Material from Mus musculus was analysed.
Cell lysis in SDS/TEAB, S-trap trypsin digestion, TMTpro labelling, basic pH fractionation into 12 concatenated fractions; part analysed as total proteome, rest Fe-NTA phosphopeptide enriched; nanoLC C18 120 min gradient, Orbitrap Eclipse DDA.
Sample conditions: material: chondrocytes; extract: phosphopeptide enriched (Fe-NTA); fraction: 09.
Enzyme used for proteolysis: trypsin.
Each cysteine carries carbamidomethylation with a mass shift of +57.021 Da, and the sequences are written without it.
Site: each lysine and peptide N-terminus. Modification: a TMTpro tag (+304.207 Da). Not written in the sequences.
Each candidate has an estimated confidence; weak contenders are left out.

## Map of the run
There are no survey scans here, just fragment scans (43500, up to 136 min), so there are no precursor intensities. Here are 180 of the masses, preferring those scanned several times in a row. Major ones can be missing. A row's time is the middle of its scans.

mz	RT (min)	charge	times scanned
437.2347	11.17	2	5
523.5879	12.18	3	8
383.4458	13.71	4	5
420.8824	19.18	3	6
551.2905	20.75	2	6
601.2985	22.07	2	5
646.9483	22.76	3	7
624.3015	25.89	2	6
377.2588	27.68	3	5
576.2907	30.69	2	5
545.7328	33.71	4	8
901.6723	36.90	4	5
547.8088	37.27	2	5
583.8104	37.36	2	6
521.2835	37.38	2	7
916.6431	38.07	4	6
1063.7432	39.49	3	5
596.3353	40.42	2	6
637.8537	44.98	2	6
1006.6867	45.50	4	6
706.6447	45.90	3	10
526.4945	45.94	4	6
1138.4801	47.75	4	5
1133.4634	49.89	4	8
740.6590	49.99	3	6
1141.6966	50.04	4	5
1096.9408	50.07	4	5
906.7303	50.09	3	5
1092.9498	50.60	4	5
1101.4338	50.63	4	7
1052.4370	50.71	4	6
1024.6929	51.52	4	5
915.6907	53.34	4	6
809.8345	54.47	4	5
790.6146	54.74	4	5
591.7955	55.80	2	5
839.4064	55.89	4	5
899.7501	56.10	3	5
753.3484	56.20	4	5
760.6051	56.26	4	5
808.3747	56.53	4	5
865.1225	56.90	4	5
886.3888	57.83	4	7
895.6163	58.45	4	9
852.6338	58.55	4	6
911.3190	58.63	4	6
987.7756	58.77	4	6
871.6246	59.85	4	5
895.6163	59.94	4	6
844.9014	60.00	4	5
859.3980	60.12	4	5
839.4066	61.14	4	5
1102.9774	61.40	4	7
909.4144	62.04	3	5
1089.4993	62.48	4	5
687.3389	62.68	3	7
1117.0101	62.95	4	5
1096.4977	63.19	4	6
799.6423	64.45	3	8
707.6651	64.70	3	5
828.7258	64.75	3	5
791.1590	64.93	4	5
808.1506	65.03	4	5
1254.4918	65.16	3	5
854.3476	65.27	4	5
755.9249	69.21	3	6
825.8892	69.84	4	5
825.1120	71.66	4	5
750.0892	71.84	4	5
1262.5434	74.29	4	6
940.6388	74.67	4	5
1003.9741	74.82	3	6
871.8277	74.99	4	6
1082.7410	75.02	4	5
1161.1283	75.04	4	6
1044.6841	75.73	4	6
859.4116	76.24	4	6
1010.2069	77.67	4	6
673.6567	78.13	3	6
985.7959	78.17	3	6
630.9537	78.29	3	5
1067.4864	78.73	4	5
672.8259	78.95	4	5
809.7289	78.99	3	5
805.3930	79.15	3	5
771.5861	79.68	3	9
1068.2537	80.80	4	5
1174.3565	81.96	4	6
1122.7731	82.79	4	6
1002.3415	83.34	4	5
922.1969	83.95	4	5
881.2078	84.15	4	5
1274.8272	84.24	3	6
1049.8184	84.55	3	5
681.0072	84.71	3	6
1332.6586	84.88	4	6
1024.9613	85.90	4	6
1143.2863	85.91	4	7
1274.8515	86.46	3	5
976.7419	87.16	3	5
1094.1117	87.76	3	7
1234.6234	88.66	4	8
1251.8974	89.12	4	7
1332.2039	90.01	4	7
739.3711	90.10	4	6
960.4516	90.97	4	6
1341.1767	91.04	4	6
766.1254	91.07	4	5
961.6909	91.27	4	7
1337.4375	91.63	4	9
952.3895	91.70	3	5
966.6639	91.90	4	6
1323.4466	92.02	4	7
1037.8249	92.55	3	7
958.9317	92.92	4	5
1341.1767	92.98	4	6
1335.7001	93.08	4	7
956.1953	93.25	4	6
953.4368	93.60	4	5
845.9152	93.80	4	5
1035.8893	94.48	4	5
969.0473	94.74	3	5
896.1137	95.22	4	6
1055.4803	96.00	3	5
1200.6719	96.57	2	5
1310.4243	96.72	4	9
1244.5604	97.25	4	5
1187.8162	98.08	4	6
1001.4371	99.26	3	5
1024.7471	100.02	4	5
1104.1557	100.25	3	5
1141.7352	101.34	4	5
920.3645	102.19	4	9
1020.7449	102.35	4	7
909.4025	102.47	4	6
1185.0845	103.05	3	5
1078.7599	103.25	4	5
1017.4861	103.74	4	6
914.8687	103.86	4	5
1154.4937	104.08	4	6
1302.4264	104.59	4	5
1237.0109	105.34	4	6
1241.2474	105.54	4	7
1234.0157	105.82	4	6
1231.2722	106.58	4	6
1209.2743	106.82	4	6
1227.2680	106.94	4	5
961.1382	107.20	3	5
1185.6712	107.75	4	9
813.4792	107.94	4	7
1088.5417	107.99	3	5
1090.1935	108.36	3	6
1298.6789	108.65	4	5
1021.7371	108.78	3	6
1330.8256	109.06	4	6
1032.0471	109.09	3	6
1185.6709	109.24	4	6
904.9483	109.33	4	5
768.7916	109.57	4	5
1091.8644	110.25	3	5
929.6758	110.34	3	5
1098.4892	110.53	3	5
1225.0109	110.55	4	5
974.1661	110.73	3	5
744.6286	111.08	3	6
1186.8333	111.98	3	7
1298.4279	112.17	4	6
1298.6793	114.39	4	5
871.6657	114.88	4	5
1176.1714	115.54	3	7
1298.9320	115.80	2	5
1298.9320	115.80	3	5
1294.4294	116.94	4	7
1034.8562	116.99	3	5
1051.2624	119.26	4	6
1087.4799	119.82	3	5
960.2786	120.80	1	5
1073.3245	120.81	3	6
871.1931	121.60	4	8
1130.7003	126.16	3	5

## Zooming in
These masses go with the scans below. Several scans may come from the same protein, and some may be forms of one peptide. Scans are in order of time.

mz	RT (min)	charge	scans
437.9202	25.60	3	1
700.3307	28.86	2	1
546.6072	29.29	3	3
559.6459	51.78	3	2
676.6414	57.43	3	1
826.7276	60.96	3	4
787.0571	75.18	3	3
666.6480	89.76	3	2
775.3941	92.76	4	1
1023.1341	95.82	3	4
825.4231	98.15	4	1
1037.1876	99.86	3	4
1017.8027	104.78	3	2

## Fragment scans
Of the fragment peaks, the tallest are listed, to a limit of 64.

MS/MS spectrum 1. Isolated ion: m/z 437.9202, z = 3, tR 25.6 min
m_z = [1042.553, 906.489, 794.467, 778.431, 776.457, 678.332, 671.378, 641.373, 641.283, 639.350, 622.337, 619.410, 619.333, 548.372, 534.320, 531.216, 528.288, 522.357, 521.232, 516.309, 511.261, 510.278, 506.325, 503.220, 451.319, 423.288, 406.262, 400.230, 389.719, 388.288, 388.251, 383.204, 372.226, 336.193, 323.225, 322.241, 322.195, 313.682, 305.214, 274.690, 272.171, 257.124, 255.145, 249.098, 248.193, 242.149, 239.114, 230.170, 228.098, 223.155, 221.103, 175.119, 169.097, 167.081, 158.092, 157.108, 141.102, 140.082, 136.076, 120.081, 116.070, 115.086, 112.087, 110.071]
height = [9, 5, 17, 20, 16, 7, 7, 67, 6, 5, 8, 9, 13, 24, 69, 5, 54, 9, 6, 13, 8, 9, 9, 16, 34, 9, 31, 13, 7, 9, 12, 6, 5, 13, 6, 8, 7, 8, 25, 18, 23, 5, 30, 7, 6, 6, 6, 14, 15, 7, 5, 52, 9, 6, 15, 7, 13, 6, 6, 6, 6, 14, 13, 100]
First choice: TQHIQQPR
Probability: 99%
Protein: Death-associated protein 1 (Dap, Q91XC8)
Fragment annotation:
175.119: y1
272.171: y2
400.230: y3
528.288: y4
641.373: y5
778.431: y6
389.719: y6++
906.489: y7
406.262: b1
534.320: b2
671.378: b3
336.193: b3++
157.108: y1-H2O
158.092: y1-NH3
255.145: y2-NH3
383.204: y3-NH3
510.278: y4-H2O
511.261: y4-NH3
516.309: b2-H2O
506.325: a2
242.149: internal IQ
257.124: internal QQ
110.071: imm H
112.087: imm R-NH3
305.214: whole tag

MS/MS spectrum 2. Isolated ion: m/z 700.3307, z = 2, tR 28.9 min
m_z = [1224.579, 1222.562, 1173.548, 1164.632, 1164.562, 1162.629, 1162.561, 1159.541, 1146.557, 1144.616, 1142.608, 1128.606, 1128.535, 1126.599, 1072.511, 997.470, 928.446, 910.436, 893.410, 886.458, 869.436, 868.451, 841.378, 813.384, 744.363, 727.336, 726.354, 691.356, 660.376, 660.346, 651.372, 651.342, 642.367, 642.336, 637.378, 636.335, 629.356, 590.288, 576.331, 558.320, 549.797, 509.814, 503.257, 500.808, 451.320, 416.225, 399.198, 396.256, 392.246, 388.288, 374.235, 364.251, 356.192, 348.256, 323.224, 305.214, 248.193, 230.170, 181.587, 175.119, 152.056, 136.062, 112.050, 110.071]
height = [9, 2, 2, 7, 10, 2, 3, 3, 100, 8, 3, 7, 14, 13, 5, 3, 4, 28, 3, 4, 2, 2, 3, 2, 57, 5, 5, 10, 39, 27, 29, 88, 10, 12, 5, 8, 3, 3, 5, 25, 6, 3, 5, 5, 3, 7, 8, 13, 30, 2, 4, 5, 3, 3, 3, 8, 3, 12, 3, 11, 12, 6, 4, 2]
First choice: SPS(+79.97)PGSSPSGR
Probability: 98%
Protein: Mitogen-activated protein kinase kinase kinase 1 (Map3k1, P53349)
Fragment annotation:
175.119: y1
416.225: y4
503.257: y5
590.288: y6
744.363: y8
392.246: b1
399.198: y4-NH3
726.354: y8-H2O
727.336: y8-NH3
813.384: y9-H3PO4
910.436: y10-H3PO4
558.320: b3-H3PO4
886.458: b7-H3PO4
364.251: a1
651.342: precursor-H3PO4++
305.214: whole tag

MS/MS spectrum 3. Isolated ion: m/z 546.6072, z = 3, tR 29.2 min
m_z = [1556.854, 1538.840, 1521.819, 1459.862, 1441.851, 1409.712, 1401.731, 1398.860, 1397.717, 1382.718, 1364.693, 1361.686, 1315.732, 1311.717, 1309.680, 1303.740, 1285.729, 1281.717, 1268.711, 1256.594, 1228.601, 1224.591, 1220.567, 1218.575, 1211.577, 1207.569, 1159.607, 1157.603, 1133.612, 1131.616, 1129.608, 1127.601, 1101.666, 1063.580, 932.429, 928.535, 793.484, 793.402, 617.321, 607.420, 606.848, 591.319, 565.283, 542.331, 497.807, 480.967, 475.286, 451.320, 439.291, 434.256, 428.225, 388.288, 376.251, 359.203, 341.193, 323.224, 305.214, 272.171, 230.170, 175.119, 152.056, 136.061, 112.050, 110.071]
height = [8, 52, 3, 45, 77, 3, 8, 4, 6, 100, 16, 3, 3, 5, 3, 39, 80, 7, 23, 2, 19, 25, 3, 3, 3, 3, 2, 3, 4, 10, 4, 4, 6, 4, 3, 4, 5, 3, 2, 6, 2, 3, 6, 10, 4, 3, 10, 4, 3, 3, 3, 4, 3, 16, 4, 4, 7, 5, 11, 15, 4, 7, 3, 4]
First choice: no reliable match

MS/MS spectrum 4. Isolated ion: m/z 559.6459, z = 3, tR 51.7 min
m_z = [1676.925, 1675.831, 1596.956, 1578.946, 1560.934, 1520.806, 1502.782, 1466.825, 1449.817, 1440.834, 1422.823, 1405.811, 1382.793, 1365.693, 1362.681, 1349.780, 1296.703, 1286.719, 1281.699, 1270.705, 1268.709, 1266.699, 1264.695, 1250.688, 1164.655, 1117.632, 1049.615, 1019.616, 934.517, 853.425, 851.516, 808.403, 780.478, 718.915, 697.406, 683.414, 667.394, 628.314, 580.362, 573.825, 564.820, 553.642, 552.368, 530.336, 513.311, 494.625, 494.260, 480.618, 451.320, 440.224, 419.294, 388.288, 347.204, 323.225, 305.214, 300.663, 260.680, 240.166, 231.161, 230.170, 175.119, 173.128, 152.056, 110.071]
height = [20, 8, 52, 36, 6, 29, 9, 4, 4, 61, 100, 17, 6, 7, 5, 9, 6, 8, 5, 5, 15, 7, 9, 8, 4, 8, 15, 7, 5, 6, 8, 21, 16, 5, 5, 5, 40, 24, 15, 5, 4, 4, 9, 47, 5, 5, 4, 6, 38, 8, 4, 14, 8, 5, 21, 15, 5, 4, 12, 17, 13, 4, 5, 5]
First choice: RS(+79.97)PTALSEK
Probability: 99%
Protein: Zinc finger protein 318 (Znf318, Q99PP2)
Fragment annotation:
451.320: y1
580.362: y2
667.394: y3
780.478: y4
851.516: y5
1049.615: y7
231.161: b1++
628.314: b2
530.336: b2-H3PO4
808.403: b4-H2O
440.224: b5-H2O++
564.820: b8-H3PO4++
553.642: precursor-H2O+++
1676.925: precursor
305.214: whole tag

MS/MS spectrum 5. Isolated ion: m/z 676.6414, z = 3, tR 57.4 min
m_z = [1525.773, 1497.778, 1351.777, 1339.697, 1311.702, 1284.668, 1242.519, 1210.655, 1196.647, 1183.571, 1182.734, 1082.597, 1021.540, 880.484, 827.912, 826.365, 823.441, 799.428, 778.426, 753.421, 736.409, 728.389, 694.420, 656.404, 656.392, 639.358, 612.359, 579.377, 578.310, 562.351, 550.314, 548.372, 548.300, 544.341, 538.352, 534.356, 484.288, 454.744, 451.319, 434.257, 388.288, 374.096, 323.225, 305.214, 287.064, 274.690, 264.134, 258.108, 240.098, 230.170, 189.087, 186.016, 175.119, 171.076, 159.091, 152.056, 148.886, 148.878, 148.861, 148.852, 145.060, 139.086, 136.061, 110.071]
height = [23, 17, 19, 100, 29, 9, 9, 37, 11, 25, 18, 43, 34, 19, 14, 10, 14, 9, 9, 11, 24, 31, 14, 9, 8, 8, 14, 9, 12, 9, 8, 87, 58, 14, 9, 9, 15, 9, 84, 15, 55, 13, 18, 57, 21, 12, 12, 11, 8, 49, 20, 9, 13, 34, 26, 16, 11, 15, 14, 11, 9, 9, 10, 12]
First choice: DKDDQEWESTS(+79.97)
Probability: 85%
Next best: DKDDQEWEST(+79.97)S, probability 10%
The fragments leave the site open.
Protein: Death-associated protein 1 (Dap, Q91XC8)
Fragment annotation for the leading candidate:
186.016: y1
287.064: y2
374.096: y3
484.288: b3++
1082.597: b4
1210.655: b5
1339.697: b6
1525.773: b7
827.912: b8++
189.087: y2-H3PO4
1311.702: a6
1497.778: a7
159.091: imm W
305.214: whole tag

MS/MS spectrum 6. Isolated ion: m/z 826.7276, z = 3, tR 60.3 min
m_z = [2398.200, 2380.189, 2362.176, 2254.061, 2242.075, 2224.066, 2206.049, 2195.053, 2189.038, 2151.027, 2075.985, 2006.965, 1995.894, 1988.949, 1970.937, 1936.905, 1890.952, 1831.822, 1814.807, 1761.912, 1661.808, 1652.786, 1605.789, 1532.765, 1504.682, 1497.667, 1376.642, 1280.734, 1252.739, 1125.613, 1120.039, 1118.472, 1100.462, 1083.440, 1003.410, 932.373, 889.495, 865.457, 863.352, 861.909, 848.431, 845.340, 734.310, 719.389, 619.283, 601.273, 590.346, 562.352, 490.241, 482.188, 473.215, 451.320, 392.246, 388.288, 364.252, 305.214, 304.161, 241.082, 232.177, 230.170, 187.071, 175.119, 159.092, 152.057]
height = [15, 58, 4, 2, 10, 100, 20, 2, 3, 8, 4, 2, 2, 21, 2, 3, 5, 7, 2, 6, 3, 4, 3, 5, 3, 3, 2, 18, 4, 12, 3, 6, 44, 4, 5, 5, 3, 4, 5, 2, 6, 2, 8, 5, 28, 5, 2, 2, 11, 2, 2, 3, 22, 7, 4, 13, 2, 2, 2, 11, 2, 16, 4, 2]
First choice: SPTEEKPAS(+79.97)EDEWER
Probability: 99%
Protein: Pre-mRNA-splicing factor ATP-dependent RNA helicase DHX16 (Dhx16, Q921Y1)
Fragment annotation:
175.119: y1
304.161: y2
490.241: y3
619.283: y4
734.310: y5
863.352: y6
392.246: b1
590.346: b3
719.389: b4
848.431: b5
1280.734: b6
1988.949: b12
473.215: y3-NH3
601.273: y4-H2O
845.340: y6-H2O
932.373: y7-H3PO4
1003.410: y8-H3PO4
1100.462: y9-H3PO4
1532.765: y10-H3PO4
1661.808: y11-H3PO4
1761.912: b11-H3PO4
1890.952: b12-H3PO4
1970.937: b12-H2O
364.252: a1
562.352: a3
1252.739: a6
889.495: internal PTEEK
159.092: imm W
305.214: whole tag

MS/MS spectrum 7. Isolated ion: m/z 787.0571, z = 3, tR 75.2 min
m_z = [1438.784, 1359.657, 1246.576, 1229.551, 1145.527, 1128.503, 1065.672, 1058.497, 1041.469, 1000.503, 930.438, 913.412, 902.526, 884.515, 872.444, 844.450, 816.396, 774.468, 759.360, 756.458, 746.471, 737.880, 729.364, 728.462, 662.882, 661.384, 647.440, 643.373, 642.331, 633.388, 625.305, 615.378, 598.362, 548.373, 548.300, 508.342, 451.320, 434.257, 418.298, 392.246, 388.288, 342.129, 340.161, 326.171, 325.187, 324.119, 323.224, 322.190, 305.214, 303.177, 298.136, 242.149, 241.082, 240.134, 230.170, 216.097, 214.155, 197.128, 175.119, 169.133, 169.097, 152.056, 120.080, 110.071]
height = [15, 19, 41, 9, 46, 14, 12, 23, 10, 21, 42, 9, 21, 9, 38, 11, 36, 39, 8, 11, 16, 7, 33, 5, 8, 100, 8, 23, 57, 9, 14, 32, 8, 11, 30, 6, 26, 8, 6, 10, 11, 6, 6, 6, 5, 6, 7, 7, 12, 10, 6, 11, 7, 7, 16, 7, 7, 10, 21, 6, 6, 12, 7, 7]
First choice: SSS(+79.97)LIQLTSQNSSPNQQR
Probability: 50%
Next best: SS(+79.97)SLIQLTSQNSSPNQQR, probability 45%
The fragments leave the site open.
Protein: Cleavage and polyadenylation specificity factor subunit 4 (Cpsf4, E0CXT7)
Fragment annotation for the leading candidate:
175.119: y1
303.177: y2
642.331: y5
729.364: y6
816.396: y7
930.438: y8
1058.497: y9
1145.527: y10
1246.576: y11
1359.657: y12
392.246: b1
759.360: b4
872.444: b5
1000.503: b6
625.305: y5-NH3
913.412: y8-NH3
1041.469: y9-NH3
1128.503: y10-NH3
1229.551: y11-NH3
548.300: b3-H3PO4
661.384: b4-H3PO4
774.468: b5-H3PO4
902.526: b6-H3PO4
844.450: a5
214.155: internal IQ-CO
216.097: internal SQ
242.149: internal IQ
340.161: internal PNQ
305.214: whole tag

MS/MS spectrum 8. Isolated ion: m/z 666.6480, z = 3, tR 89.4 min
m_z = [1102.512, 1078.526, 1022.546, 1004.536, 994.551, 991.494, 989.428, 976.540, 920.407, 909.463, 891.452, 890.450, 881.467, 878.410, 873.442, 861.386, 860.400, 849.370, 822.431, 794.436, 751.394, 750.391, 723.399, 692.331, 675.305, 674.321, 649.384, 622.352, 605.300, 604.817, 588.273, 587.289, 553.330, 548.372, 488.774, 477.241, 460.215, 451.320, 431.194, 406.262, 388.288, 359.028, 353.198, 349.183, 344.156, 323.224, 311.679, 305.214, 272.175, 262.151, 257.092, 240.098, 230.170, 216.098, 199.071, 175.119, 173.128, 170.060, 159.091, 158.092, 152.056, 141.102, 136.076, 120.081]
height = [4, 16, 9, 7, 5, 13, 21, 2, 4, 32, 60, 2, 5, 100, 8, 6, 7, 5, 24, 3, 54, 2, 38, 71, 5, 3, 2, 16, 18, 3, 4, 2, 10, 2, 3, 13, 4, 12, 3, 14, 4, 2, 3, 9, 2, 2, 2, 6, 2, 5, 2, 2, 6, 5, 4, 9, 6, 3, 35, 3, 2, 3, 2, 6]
First choice: TFS(+79.97)EASIWSQQSSR
Probability: 99%
Protein: ATP-binding cassette sub-family C member 4 (Abcc4, E9Q236)
Fragment annotation:
175.119: y1
262.151: y2
349.183: y3
477.241: y4
605.300: y5
692.331: y6
878.410: y7
991.494: y8
1078.526: y9
406.262: b1
553.330: b2
849.370: b4
920.407: b5
158.092: y1-NH3
460.215: y4-NH3
587.289: y5-H2O
588.273: y5-NH3
674.321: y6-H2O
675.305: y6-NH3
860.400: y7-H2O
861.386: y7-NH3
431.194: y7-NH3++
622.352: b3-H3PO4
751.394: b4-H3PO4
822.431: b5-H3PO4
909.463: b6-H3PO4
989.428: b6-H2O
1022.546: b7-H3PO4
1102.512: b7-H2O
216.098: internal SQ
344.156: internal SQQ
120.081: imm F
159.091: imm W
305.214: whole tag

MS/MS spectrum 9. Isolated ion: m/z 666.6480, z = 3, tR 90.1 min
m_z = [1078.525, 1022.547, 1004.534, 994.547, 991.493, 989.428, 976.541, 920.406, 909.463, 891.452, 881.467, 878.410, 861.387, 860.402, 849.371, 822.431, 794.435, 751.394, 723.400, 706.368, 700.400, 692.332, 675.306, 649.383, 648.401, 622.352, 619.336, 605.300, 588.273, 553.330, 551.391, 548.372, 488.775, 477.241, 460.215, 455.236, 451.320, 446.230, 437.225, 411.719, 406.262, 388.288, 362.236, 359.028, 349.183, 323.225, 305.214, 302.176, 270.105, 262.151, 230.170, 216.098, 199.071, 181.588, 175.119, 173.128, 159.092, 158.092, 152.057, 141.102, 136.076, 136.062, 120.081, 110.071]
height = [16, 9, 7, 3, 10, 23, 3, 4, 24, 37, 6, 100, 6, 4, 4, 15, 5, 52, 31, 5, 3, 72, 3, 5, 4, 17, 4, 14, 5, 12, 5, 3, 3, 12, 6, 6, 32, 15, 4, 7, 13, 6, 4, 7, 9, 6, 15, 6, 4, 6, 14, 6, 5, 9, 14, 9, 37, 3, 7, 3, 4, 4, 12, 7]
The same precursor as scan 8. Recurring here: that scan's y2, y3, y4, y5, y6, y7, y8 and y9.
First choice: TFS(+79.97)EASIWSQQSSR
Probability: 99%
Protein: ATP-binding cassette sub-family C member 4 (Abcc4, E9Q236)
Fragment annotation:
175.119: y1
262.151: y2
349.183: y3
477.241: y4
605.300: y5
692.332: y6
878.410: y7
991.493: y8
1078.525: y9
406.262: b1
553.330: b2
849.371: b4
920.406: b5
158.092: y1-NH3
460.215: y4-NH3
588.273: y5-NH3
675.306: y6-NH3
860.402: y7-H2O
861.387: y7-NH3
622.352: b3-H3PO4
751.394: b4-H3PO4
822.431: b5-H3PO4
909.463: b6-H3PO4
989.428: b6-H2O
1022.547: b7-H3PO4
216.098: internal SQ
120.081: imm F
159.092: imm W
305.214: whole tag

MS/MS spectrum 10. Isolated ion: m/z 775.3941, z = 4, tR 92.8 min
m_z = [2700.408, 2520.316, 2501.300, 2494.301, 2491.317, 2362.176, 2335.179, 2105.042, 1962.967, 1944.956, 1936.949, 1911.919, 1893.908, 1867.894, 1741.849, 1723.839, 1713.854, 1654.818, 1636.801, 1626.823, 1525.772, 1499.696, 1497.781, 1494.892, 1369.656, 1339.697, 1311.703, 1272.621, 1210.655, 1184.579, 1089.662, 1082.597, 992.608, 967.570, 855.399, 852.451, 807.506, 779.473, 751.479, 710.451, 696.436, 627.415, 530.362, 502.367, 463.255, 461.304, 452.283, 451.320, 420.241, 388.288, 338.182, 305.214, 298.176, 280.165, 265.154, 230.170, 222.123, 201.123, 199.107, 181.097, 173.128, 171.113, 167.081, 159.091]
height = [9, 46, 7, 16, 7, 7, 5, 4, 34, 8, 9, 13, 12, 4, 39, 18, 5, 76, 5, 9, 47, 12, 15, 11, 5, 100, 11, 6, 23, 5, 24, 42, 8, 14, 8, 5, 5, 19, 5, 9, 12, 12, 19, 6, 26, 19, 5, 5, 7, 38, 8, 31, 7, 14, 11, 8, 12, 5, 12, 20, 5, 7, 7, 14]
Relative to scan 5, the neutral mass is about 1070.64 Da heavier. The peaks in common include scan 5's b4, b5, b6 and b7.
First choice: DKDDQEWESTS(+79.97)PPKPTVF
Probability: 90%
Next best: DKDDQEWEST(+79.97)SPPKPTVF, probability 5%
The fragments leave the site open.
Protein: Death-associated protein 1 (Dap, Q91XC8)
Fragment annotation for the leading candidate:
265.154: y2
463.255: y4
992.608: y6
1089.662: y7
420.241: b1
967.570: b3
1082.597: b4
1210.655: b5
1339.697: b6
1525.772: b7
1654.818: b8
1741.849: b9
1636.801: b8-H2O
1723.839: b9-H2O
1911.919: b11-H3PO4
1311.703: a6
1497.781: a7
1626.823: a8
1713.854: a9
171.113: internal PT-CO
173.128: internal TV-CO
181.097: internal PT-H2O
199.107: internal PT
201.123: internal TV
280.165: internal PTV-H2O
298.176: internal PTV
502.367: internal PK-CO
530.362: internal PK
627.415: internal PPK
159.091: imm W
305.214: whole tag

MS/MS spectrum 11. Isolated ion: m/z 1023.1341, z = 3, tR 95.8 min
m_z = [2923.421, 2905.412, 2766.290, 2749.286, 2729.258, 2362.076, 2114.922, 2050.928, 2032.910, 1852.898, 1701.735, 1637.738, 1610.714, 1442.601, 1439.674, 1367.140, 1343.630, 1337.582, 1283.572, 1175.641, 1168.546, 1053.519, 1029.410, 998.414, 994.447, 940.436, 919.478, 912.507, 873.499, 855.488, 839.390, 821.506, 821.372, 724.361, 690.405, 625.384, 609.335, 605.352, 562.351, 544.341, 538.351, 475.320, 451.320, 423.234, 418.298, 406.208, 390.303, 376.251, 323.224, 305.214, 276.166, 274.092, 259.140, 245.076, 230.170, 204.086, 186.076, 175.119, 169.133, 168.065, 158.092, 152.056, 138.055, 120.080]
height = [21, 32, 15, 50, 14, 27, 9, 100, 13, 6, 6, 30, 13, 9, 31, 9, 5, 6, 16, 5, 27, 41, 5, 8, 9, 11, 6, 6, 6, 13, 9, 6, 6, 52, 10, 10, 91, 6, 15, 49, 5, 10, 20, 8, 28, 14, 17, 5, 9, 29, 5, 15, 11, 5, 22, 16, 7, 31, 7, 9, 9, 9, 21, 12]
First choice: LGS(+79.97)PVDGLQDM(+15.99)DRDDLTDDSVFTR
Probability: 99%
Protein: Zinc finger protein 318 (Znf318, Q99PP2)
Fragment annotation:
175.119: y1
276.166: y2
423.234: y3
609.335: y5
724.361: y6
839.390: y7
940.436: y8
1053.519: y9
1168.546: y10
1283.572: y11
1439.674: y12
1701.735: y14
2114.922: y18
418.298: b1
475.320: b2
158.092: y1-NH3
259.140: y2-NH3
406.208: y3-NH3
821.372: y7-H2O
1637.738: y14-CH4SO
2050.928: y18-CH4SO
2362.076: y21-CH4SO
544.341: b3-H3PO4
855.488: b6-H3PO4
912.507: b7-H3PO4
1610.714: b12-H2O
390.303: a1
120.080: imm F
305.214: whole tag

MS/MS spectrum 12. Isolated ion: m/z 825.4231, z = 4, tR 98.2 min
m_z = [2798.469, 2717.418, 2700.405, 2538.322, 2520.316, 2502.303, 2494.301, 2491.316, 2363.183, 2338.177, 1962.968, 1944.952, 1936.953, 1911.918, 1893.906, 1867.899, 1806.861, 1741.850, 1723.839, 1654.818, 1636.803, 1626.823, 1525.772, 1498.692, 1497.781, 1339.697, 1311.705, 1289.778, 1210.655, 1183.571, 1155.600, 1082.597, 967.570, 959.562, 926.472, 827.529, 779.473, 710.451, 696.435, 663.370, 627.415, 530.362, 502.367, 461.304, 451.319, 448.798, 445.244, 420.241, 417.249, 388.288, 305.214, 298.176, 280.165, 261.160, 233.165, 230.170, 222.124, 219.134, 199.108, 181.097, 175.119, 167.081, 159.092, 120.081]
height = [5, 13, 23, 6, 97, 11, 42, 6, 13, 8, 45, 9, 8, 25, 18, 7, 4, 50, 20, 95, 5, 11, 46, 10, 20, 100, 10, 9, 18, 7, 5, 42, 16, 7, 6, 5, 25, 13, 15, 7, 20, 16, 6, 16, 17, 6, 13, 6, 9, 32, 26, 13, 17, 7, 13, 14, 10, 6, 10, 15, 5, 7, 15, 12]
Against scan 10, the neutral mass is about 200.12 Da heavier. The peaks in common include that scan's b1, b3, b4, b5, b6, b7, b8 and b9. Moved by the same mass: that scan's y4 to 663.370 (y6 here), y7 to 1289.778 (y9 here).
First choice: DKDDQEWESTS(+79.97)PPKPTVFIS
Probability: 90%
Next best: DKDDQEWEST(+79.97)SPPKPTVFIS, probability 5%
The fragments leave the site open.
Protein: Death-associated protein 1 (Dap, Q91XC8)
Fragment annotation for the leading candidate:
219.134: y2
663.370: y6
1289.778: y9
420.241: b1
967.570: b3
1082.597: b4
1210.655: b5
1339.697: b6
1525.772: b7
1654.818: b8
1741.850: b9
1636.803: b8-H2O
1723.839: b9-H2O
1911.918: b11-H3PO4
2538.322: b14-H3PO4
1311.705: a6
1497.781: a7
1626.823: a8
181.097: internal PT-H2O
199.108: internal PT
233.165: internal FI-CO
261.160: internal FI
280.165: internal PTV-H2O
298.176: internal PTV
445.244: internal PTVF
502.367: internal PK-CO
530.362: internal PK
627.415: internal PPK
827.529: internal PKPTV
120.081: imm F
159.092: imm W
305.214: whole tag

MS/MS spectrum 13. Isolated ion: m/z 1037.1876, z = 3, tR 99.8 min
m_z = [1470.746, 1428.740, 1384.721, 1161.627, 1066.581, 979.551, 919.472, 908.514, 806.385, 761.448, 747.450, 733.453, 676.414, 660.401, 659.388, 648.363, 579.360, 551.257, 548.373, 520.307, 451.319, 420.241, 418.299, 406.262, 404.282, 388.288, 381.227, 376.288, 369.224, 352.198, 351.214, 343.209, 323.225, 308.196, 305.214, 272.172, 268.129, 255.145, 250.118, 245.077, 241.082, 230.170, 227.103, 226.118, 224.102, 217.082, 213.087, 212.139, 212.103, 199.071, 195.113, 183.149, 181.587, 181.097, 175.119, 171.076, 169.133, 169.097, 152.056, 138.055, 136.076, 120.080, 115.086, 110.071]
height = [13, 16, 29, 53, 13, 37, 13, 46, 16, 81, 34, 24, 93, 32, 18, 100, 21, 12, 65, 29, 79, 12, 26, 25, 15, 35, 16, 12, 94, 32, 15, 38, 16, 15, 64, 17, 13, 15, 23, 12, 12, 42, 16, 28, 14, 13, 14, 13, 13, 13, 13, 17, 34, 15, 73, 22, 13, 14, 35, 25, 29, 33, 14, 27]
First choice: TNQIFASTSTDLPTS(+79.97)PTSEAPPLPPR
Probability: 85%
Next best: TNQIFASTSTDLPT(+79.97)SPTSEAPPLPPR, probability 10%
The fragments leave the site open.
Protein: Arf-GAP with SH3 domain, ANK repeat and PH domain-containing protein 1 (Asap1, Q9QWY8)
Fragment annotation for the leading candidate:
175.119: y1
272.172: y2
369.224: y3
579.360: y5
676.414: y6
747.450: y7
1161.627: y11
406.262: b1
520.307: b2
648.363: b3
761.448: b4
908.514: b5
979.551: b6
1066.581: b7
1470.746: b11
255.145: y2-NH3
351.214: y3-H2O
352.198: y3-NH3
659.388: y6-NH3
1428.740: y14-H3PO4
733.453: a4
169.097: internal AP
195.113: internal PP
199.071: internal TD-H2O
217.082: internal TD
308.196: internal PPL
120.080: imm F
305.214: whole tag

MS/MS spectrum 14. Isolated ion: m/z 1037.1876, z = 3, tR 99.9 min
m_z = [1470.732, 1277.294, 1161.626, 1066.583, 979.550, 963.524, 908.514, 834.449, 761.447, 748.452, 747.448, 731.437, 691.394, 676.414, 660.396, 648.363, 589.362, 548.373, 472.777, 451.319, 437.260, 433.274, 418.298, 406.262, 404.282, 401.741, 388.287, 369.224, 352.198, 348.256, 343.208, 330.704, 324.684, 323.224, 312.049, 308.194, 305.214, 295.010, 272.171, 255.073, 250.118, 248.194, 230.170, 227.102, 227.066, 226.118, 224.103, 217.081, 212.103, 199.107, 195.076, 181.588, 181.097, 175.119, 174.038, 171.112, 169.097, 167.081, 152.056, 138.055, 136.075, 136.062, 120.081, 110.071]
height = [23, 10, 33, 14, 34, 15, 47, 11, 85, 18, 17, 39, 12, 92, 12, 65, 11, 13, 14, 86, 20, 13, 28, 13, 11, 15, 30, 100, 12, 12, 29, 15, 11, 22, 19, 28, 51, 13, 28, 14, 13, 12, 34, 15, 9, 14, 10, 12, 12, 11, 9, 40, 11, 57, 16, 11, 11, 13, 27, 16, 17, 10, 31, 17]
Same precursor as scan 13 and at about the same time. Shared peaks include scan 13's b7, b11, y1, y2, y3, y6, y7 and y11.
First choice: TNQIFASTSTDLPTS(+79.97)PTSEAPPLPPR
Probability: 85%
Next best: TNQIFASTSTDLPT(+79.97)SPTSEAPPLPPR, probability 10%
The fragments leave the site open.
Protein: Arf-GAP with SH3 domain, ANK repeat and PH domain-containing protein 1 (Asap1, Q9QWY8)
Fragment annotation for the leading candidate:
175.119: y1
272.171: y2
369.224: y3
676.414: y6
747.448: y7
963.524: y9
1161.626: y11
406.262: b1
648.363: b3
761.447: b4
908.514: b5
979.550: b6
1066.583: b7
1470.732: b11
352.198: y3-NH3
169.097: internal AP
171.112: internal PT-CO
181.097: internal PT-H2O
199.107: internal PT
217.081: internal TD
308.194: internal PPL
120.081: imm F
305.214: whole tag

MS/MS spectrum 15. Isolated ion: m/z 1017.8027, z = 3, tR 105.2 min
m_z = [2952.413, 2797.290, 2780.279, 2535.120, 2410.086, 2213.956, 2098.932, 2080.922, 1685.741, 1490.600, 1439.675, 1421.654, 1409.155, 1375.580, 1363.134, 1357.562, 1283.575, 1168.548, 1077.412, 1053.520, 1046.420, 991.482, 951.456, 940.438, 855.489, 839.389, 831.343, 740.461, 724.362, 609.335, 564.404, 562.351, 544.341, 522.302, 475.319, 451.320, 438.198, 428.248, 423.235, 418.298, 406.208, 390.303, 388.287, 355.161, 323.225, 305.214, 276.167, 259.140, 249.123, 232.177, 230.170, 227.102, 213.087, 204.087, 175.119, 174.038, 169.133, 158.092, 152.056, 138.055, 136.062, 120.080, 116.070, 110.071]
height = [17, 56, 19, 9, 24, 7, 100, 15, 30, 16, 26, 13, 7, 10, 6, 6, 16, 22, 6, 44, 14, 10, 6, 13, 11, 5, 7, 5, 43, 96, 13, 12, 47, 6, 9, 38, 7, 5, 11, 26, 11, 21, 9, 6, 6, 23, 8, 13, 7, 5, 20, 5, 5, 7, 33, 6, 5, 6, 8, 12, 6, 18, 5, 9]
Relative to scan 11, the neutral mass is about 15.99 Da lighter. Shared peaks include that scan's y5, y6, y7, y8, y9, y10, y11 and y12. Moved by the same mass: scan 11's y14 to 1685.741, y18 to 2098.932.
First choice: LGS(+79.97)PVDGLQDMDRDDLTDDSVFTR
Probability: 99%
Protein: Zinc finger protein 318 (Znf318, Q99PP2)
Fragment annotation:
175.119: y1
276.167: y2
423.235: y3
522.302: y4
609.335: y5
724.362: y6
839.389: y7
940.438: y8
1053.520: y9
1168.548: y10
1283.575: y11
1439.675: y12
1685.741: y14
2098.932: y18
2213.956: y19
2410.086: y21
418.298: b1
475.319: b2
158.092: y1-NH3
259.140: y2-NH3
406.208: y3-NH3
1421.654: y12-H2O
2080.922: y18-H2O
544.341: b3-H3PO4
740.461: b5-H3PO4
855.489: b6-H3PO4
390.303: a1
249.123: internal FT
120.080: imm F
305.214: whole tag

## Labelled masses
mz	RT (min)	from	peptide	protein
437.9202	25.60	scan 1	TQHIQQPR	Dap
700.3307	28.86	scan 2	SPS(+79.97)PGSSPSGR	Map3k1
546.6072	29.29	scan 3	unassigned	-
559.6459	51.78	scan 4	RS(+79.97)PTALSEK	Znf318
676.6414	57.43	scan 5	DKDDQEWESTS(+79.97) (site uncertain)	Dap
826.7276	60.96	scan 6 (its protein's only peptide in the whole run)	SPTEEKPAS(+79.97)EDEWER	Dhx16 (rests on one peptide)
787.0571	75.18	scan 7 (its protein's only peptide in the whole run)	SSS(+79.97)LIQLTSQNSSPNQQR (site uncertain)	Cpsf4 (rests on one peptide)
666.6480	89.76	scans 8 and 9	TFS(+79.97)EASIWSQQSSR	Abcc4
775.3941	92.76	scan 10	DKDDQEWESTS(+79.97)PPKPTVF (site uncertain)	Dap
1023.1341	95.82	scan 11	LGS(+79.97)PVDGLQDM(+15.99)DRDDLTDDSVFTR	Znf318
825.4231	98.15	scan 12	DKDDQEWESTS(+79.97)PPKPTVFIS (site uncertain)	Dap
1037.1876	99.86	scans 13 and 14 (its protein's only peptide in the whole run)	TNQIFASTSTDLPTS(+79.97)PTSEAPPLPPR (site uncertain)	Asap1 (rests on one peptide)
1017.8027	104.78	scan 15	LGS(+79.97)PVDGLQDMDRDDLTDDSVFTR	Znf318

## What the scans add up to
- Scans 1, 5, 10 and 12: 4 peptides of Death-associated protein 1 (Dap, Q91XC8). These scans cover residues 41-60 and 94-101 of its 102 residues.
- Scans 4, 11 and 15: 2 peptides of Zinc finger protein 318 (Znf318, Q99PP2). These scans cover residues 203-226 and 1987-1995 of its 2237 residues.